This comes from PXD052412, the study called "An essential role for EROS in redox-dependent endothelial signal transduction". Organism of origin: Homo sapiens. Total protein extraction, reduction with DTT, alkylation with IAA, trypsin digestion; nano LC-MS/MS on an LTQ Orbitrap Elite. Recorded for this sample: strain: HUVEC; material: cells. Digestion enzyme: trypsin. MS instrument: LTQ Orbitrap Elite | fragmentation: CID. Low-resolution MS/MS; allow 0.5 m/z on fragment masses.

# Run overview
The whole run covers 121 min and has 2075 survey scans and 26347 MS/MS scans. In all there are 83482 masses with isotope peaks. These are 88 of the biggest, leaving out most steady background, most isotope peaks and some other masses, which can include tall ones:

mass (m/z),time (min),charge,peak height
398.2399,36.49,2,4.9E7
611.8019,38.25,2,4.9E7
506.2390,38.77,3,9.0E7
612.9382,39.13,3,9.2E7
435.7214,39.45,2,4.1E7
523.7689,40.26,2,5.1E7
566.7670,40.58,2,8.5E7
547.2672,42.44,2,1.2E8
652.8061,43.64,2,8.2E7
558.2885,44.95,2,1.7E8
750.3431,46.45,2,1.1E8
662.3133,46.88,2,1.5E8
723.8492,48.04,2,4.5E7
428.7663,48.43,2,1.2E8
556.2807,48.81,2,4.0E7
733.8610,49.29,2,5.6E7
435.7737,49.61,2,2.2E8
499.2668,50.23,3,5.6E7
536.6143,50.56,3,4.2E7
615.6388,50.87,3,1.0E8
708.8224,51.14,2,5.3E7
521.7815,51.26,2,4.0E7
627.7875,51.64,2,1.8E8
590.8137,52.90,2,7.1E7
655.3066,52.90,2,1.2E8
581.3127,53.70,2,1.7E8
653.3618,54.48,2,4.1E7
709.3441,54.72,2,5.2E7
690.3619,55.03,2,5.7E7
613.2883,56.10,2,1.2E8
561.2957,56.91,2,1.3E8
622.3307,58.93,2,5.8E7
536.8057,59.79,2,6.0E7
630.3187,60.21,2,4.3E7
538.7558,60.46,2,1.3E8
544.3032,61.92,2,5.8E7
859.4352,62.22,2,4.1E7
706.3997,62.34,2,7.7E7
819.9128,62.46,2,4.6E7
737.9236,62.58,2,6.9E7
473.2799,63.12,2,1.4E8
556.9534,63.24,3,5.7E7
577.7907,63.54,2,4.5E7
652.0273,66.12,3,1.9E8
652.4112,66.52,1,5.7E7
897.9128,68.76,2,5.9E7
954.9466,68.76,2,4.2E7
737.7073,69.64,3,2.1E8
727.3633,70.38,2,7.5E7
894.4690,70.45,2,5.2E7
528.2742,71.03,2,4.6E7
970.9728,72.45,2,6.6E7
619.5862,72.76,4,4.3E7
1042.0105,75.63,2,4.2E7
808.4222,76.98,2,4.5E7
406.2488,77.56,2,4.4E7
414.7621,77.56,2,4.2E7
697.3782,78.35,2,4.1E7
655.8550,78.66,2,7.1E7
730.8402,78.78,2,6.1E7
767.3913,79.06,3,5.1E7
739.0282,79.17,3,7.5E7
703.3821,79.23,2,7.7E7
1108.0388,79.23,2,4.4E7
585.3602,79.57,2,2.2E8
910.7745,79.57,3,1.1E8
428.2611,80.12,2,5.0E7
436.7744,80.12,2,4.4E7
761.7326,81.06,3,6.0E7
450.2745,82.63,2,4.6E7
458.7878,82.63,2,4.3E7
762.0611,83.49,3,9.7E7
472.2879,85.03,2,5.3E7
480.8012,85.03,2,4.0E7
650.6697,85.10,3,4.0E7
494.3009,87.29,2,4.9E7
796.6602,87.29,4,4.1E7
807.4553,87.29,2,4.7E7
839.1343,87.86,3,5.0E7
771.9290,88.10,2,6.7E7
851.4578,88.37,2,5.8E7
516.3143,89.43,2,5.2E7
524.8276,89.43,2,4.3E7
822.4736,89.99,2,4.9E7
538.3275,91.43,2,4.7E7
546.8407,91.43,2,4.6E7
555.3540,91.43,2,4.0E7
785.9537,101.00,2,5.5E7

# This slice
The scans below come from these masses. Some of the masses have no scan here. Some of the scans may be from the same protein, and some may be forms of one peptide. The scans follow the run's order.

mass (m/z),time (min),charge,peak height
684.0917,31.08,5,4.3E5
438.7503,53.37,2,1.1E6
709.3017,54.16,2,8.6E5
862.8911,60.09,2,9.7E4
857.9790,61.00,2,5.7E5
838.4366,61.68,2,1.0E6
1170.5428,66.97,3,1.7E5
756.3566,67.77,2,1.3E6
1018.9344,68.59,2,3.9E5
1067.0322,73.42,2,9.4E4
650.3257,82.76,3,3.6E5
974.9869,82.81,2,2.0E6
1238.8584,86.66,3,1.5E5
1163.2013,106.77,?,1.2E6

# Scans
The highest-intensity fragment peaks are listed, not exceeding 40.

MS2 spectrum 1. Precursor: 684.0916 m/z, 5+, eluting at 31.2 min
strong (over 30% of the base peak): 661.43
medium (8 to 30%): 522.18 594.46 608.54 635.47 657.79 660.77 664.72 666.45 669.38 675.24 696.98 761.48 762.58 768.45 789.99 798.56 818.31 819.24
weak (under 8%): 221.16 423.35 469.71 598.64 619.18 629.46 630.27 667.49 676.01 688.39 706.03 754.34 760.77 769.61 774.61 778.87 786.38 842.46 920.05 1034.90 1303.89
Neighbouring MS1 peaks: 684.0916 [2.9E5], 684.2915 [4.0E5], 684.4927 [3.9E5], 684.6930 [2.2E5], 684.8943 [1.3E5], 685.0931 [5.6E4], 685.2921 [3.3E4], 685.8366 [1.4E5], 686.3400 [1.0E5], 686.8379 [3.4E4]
Best hit: GGSDGYGSGR[+28.0313]GFGDGYNGYGGGPGGGNFGGSPGYGGGR [doubtful]; or GGSDGYGSGRGFGDGYNGYGGGPGGGNFGGSPGYGGGR[+28.0313] [doubtful]
Too few site-determining ions to place the modification firmly.
From: Heterogeneous nuclear ribonucleoproteins A2/B1 (HNRNPA2B1, P22626), if the peptide is right
Matched peaks, taking the likeliest candidate: 594.46 b(7), 754.34 y(18) 2+

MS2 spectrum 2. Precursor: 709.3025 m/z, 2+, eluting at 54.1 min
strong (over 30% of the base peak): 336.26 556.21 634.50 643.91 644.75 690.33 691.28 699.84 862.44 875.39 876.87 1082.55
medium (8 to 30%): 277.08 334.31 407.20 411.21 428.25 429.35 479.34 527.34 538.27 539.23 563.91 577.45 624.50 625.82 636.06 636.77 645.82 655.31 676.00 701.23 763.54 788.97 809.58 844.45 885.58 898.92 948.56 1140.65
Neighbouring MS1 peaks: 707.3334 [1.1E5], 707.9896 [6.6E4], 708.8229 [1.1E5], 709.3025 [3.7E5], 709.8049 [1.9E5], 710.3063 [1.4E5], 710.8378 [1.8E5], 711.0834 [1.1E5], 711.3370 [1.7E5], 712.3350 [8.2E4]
Best hit: IMQSSSEVGYDAM [leaning]
From: 60 kDa heat shock protein, mitochondrial (HSPD1, P10809), if the peptide is right
Matched peaks: 862.44 b(8), 699.84 precursor-H2O 2+, 556.21 y(5), 1082.55 b(10), 336.26 y(3), 655.31 y(6), 538.27 y(5)-H2O, 844.45 b(8)-H2O

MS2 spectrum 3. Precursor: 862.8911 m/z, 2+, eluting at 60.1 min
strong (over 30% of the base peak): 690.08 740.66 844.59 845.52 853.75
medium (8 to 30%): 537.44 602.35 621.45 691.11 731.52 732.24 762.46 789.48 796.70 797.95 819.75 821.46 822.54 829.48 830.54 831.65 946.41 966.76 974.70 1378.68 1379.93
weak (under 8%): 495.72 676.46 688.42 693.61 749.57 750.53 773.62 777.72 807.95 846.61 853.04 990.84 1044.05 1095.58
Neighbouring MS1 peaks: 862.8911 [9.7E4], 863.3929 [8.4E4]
Best hit: LMTPWEESNVM[+15.9949]QDK via the M+1 peak [tentative]
From: Palmdelphin (PALMD, Q9NP74), if the peptide is right
Matched peaks: 690.08 y(11) 2+, 740.66 y(12) 2+ or b(6)-H2O, 853.75 precursor-H2O 2+, 731.52 y(12)-H2O 2+, 966.76 y(8), 537.44 y(4), 1378.68 y(11), 974.70 b(8), 750.53 y(6), 1095.58 y(9)

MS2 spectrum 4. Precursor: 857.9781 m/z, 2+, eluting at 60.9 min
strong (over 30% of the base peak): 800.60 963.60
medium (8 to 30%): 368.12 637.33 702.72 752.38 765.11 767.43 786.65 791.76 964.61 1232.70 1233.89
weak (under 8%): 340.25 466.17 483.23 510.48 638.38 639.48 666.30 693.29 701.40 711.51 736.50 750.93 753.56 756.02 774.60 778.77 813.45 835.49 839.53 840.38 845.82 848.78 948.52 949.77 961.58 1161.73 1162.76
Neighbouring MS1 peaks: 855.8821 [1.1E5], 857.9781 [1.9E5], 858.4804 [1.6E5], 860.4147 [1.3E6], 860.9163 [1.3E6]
Best hit: KPAAGLSAAPVPTAPAAGAP [fairly confident]
From: Reticulon-4 (RTN4, Q9NQC3)
Matched peaks: 800.60 b(19) 2+, 963.60 b(11), 752.38 y(9), 1232.70 b(14), 765.11 b(18) 2+, 767.43 b(9), 964.61 b(11) 13C, 368.12 b(4), 637.33 y(8)-H2O, 1233.89 b(14) 13C, 483.23 y(6), 948.52 y(11), 753.56 y(9) 13C, 340.25 a(4), 510.48 a(6), 638.38 y(8)-H2O 13C, 1161.73 b(13)

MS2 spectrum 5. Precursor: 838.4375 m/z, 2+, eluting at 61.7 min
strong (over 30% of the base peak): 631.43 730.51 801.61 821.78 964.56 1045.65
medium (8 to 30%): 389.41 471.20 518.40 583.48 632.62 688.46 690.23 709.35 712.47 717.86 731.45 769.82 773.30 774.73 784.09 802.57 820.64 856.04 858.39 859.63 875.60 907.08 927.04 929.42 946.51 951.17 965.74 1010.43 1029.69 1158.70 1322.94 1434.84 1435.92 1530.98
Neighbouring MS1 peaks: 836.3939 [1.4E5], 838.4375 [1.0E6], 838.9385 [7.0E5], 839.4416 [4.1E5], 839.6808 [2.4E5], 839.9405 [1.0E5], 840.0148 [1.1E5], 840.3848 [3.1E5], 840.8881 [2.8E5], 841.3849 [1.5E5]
Best hit: LQLDNQYAVLENQK [confident]
From: Protein CDV3 homolog (CDV3, Q9UKY7)
Matched peaks: 631.43 y(5), 730.51 y(6), 964.56 y(8), 1045.65 b(9), 801.61 y(7), 518.40 y(4), 632.62 y(5) 13C, 1434.84 y(12), 1435.92 y(12) 13C, 712.47 b(6), 802.57 y(7) 13C, 389.41 y(3), 965.74 y(8) 13C, 731.45 y(6) 13C, 1158.70 b(10), 875.60 b(7), 946.51 b(8)

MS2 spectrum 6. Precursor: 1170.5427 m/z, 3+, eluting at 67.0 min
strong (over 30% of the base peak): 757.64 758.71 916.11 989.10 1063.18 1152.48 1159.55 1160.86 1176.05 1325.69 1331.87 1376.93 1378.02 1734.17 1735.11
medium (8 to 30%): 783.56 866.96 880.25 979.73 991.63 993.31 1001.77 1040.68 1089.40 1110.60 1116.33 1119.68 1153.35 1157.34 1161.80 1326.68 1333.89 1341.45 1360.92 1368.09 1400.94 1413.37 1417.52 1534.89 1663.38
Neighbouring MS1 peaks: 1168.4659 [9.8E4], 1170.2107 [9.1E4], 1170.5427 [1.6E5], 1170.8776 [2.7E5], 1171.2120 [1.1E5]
Best hit: EQEESLGSPVHHSPFDAQTTGDGTEDPSLTALR via the M+1 peak [tentative]; or EQEESLGSPVHHSPFDAQ[+0.9840]TTGDGTEDPSLTALR [doubtful]
Deamidation and a 13C precursor both add about 1 Da.
From: Palmdelphin (PALMD, Q9NP74), if the peptide is right
Matched peaks, taking the likeliest candidate: 757.64 y(7), 1331.87 y(13), 758.71 y(7) 13C, 1159.55 y(11), 1376.93 b(26) 2+, 1001.77 y(9), 979.73 b(18)-H2O 2+ or b(28) 3+, 866.96 y(17) 2+

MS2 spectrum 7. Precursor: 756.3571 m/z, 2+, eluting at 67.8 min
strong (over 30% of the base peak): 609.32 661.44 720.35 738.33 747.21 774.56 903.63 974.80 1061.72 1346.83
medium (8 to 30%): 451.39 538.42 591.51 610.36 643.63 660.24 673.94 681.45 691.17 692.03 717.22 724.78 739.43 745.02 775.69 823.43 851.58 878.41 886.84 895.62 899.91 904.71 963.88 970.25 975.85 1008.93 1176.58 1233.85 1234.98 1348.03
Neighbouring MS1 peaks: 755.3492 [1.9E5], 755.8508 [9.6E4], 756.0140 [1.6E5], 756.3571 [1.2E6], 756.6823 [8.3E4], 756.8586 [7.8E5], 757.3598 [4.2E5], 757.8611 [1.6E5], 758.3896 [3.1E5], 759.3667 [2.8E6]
Best hit: RFDEILEASDGIM[+15.9949] [confident]
From: Pyruvate kinase PKM (PKM, P14618)
Matched peaks: 903.63 b(7), 974.80 b(8), 609.32 y(6), 738.33 y(7), 747.21 precursor-H2O 2+, 774.56 b(6), 1346.83 b(12), 661.44 b(5), 1061.72 b(9), 904.71 b(7) 13C, 775.69 b(6) 13C, 975.85 b(8) 13C, 451.39 y(4), 538.42 y(5), 673.94 b(12) 2+, 1176.58 b(10), 851.58 y(8), 1233.85 b(11), 1234.98 b(11) 13C, 610.36 y(6) 13C, 739.43 y(7) 13C

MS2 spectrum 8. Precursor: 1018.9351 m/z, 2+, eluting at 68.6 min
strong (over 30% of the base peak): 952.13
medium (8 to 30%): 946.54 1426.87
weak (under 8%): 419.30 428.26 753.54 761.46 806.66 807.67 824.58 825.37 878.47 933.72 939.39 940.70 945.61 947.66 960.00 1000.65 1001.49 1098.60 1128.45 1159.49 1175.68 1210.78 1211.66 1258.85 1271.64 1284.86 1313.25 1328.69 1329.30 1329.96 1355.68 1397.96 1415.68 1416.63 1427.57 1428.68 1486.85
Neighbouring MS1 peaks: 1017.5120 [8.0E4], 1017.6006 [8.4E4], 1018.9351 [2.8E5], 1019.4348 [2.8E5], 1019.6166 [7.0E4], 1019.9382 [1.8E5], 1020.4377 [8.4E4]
Best hit: IM[+15.9949]QSSSEVGYDAMAGDFVN [fairly confident]
From: 60 kDa heat shock protein, mitochondrial (HSPD1, P10809)
Matched peaks: 1159.49 y(11), 1098.60 b(10), 939.39 y(9), 878.47 b(8), 1258.85 y(12), 824.58 y(8), 1486.85 b(14), 1284.86 b(12), 761.46 b(7)-H2O, 753.54 y(7), 1415.68 b(13)

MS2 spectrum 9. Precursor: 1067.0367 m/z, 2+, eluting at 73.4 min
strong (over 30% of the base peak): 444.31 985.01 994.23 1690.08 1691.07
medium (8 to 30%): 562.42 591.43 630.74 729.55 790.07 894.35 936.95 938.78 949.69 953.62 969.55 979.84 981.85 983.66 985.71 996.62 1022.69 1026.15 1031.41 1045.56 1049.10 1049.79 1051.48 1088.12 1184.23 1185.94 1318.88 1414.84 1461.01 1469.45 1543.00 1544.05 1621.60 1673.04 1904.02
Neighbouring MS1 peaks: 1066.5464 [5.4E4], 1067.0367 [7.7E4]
Best hit: KTPQGPPEIYSDTQFPSLQ [fairly confident]
From: Protein CDV3 homolog (CDV3, Q9UKY7)
Matched peaks: 1690.08 b(15), 985.01 b(18)-H2O 2+, 994.23 b(18) 2+, 1691.07 b(15) 13C, 444.31 y(4), 1904.02 y(17), 591.43 y(5) or b(6)-H2O, 1022.69 y(9), 1414.84 b(13)

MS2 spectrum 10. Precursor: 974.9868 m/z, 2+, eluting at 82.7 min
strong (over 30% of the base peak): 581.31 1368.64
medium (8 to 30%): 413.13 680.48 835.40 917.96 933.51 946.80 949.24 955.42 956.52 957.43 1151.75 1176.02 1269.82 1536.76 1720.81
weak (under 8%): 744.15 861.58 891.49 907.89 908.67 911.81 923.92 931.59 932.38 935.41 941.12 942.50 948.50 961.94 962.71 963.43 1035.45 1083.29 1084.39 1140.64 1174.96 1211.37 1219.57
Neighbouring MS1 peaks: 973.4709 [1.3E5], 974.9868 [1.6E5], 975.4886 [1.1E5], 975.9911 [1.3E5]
Best hit: QPSWDPSPVSSTVPAPSPL [fairly confident]
From: Reticulon-4 (RTN4, Q9NQC3)
Matched peaks: 1368.64 b(13), 581.31 y(6), 1536.76 b(15), 413.13 y(4), 1720.81 b(17), 1269.82 b(12), 955.42 y(10), 1151.75 y(12), 680.48 y(7), 1140.64 a(11)

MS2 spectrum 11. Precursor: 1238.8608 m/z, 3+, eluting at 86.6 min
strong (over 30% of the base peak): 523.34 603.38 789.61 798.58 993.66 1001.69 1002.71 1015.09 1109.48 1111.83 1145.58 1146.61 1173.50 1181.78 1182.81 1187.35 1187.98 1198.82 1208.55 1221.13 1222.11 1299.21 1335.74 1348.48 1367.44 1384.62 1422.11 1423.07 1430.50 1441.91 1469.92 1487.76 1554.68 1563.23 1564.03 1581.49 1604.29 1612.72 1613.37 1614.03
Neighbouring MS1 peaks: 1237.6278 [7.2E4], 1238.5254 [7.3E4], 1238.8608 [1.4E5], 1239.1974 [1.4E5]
Best hit: NGDGFVDQDEYIADM[+15.9949]FSHEEN[+0.9840]GPEPDWVLSER [leaning]
From: Reticulocalbin-1 (RCN1, Q15293), if the peptide is right
Matched peaks: 1181.78 y(20) 2+, 1563.23 y(26) 2+, 1612.72 y(27) 2+, 1441.91 y(24) 2+, 1001.69 y(8), 789.61 y(6), 603.38 y(5), 1015.09 y(17) 2+

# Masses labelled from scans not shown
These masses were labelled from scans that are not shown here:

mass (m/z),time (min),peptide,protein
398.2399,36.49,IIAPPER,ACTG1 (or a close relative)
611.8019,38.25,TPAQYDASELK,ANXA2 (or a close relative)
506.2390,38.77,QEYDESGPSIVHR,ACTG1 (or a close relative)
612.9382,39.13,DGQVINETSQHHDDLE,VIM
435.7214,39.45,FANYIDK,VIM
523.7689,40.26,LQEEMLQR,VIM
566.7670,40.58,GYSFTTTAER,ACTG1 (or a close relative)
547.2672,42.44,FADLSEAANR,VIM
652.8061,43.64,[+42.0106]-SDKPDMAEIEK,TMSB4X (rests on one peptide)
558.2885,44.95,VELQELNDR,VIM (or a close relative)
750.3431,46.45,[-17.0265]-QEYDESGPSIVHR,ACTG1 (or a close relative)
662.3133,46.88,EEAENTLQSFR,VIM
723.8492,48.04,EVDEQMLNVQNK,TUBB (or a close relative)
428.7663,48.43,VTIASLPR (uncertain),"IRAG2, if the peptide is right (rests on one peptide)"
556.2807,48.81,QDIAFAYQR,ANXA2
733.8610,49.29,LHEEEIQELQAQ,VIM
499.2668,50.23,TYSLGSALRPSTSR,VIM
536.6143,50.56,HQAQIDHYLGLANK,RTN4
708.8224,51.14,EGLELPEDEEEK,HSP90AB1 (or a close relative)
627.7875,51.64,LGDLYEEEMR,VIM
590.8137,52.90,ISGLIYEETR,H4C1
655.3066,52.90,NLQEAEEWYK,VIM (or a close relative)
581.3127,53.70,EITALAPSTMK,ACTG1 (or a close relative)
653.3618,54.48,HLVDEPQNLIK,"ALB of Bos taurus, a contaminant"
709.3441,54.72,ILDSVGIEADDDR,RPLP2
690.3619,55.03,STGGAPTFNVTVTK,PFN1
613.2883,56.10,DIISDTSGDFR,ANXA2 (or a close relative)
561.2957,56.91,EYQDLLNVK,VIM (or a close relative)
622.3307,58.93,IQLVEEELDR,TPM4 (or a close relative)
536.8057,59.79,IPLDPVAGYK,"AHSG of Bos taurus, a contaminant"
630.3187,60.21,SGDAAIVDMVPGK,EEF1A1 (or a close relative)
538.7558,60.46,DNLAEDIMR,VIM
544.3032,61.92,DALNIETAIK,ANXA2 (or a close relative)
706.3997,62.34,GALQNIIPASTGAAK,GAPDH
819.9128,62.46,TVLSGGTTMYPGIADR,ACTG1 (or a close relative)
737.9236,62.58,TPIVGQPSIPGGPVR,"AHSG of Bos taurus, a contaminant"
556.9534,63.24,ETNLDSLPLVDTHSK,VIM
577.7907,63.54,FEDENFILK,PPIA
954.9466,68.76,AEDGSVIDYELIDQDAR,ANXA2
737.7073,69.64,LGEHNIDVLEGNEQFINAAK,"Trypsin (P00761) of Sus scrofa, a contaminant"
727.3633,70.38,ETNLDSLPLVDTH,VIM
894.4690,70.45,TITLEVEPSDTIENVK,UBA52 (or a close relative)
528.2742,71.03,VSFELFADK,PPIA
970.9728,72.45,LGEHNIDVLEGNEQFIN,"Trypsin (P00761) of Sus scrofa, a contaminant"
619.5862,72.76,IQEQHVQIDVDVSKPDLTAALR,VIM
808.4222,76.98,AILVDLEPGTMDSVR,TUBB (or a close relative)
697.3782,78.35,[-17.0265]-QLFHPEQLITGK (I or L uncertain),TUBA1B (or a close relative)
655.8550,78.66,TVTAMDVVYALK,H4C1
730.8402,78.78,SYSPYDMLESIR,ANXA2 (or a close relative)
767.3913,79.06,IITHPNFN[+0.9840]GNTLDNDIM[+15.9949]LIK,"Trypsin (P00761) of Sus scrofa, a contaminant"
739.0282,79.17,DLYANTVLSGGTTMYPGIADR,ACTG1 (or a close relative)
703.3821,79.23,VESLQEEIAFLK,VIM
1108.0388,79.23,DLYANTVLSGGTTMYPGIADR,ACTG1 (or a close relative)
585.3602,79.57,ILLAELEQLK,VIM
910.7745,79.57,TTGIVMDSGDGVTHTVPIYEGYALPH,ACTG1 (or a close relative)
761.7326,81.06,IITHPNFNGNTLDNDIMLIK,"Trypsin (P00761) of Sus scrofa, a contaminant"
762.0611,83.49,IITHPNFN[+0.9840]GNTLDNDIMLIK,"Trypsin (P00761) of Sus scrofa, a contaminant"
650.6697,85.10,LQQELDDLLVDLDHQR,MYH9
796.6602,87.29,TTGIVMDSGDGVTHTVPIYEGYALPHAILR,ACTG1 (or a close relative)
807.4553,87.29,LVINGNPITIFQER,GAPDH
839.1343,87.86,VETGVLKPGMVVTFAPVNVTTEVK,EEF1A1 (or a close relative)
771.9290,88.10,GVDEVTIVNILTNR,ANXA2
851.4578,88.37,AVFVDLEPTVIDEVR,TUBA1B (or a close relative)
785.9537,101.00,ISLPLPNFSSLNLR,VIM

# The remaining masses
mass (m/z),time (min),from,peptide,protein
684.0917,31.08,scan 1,GGSDGYGSGR[+28.0313]GFGDGYNGYGGGPGGGNFGGSPGYGGGR (only a guess),"HNRNPA2B1, if the peptide is right"
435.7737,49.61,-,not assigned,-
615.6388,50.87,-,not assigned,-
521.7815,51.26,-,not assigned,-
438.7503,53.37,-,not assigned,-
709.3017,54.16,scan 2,IMQSSSEVGYDAM (uncertain),"HSPD1, if the peptide is right"
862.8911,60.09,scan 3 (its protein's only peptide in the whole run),LMTPWEESNVM[+15.9949]QDK via the M+1 peak (uncertain),"PALMD, if the peptide is right (rests on one peptide)"
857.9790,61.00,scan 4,KPAAGLSAAPVPTAPAAGAP,RTN4
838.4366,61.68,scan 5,LQLDNQYAVLENQK,CDV3
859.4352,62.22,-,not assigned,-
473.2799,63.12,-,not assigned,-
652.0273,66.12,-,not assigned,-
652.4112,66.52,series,"likely an ethoxylated polymer, in a series 44.026 Da apart in neutral mass",-
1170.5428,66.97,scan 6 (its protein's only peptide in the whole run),EQEESLGSPVHHSPFDAQTTGDGTEDPSLTALR via the M+1 peak (uncertain),"PALMD, if the peptide is right (rests on one peptide)"
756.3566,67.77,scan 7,RFDEILEASDGIM[+15.9949],PKM
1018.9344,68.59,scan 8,IM[+15.9949]QSSSEVGYDAMAGDFVN,HSPD1
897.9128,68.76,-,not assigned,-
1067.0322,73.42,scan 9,KTPQGPPEIYSDTQFPSLQ,CDV3
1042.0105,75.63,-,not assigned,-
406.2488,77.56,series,"likely an ethoxylated polymer, in a series 44.026 Da apart in neutral mass",-
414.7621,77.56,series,"likely an ethoxylated polymer, in a series 44.026 Da apart in neutral mass",-
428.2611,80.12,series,"likely an ethoxylated polymer, in a series 44.026 Da apart in neutral mass",-
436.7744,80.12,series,"likely an ethoxylated polymer, in a series 44.026 Da apart in neutral mass",-
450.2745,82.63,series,"likely an ethoxylated polymer, in a series 44.026 Da apart in neutral mass",-
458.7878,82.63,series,"likely an ethoxylated polymer, in a series 44.026 Da apart in neutral mass",-
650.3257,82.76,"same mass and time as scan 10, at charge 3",QPSWDPSPVSSTVPAPSPL,RTN4
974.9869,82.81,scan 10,QPSWDPSPVSSTVPAPSPL,RTN4
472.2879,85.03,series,"likely an ethoxylated polymer, in a series 44.026 Da apart in neutral mass",-
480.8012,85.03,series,"likely an ethoxylated polymer, in a series 44.026 Da apart in neutral mass",-
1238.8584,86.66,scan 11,NGDGFVDQDEYIADM[+15.9949]FSHEEN[+0.9840]GPEPDWVLSER (uncertain),"RCN1, if the peptide is right"
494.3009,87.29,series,"likely an ethoxylated polymer, in a series 44.026 Da apart in neutral mass",-
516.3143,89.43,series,"likely an ethoxylated polymer, in a series 44.026 Da apart in neutral mass",-
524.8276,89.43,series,"likely an ethoxylated polymer, in a series 44.026 Da apart in neutral mass",-
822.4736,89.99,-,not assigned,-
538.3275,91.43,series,"likely an ethoxylated polymer, in a series 44.026 Da apart in neutral mass",-
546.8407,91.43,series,"likely an ethoxylated polymer, in a series 44.026 Da apart in neutral mass",-
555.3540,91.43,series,"likely an ethoxylated polymer, in a series 44.026 Da apart in neutral mass",-
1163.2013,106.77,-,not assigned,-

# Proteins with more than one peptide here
- Scans 4 and 10: 2 peptides of Reticulon-4 (RTN4, Q9NQC3). These scans cover residues 58-77 and 105-123 of its 1192 residues.
- Scans 5 and 9: 2 peptides of Protein CDV3 homolog (CDV3, Q9UKY7). These scans cover residues 181-199 and 238-251 of its 258 residues.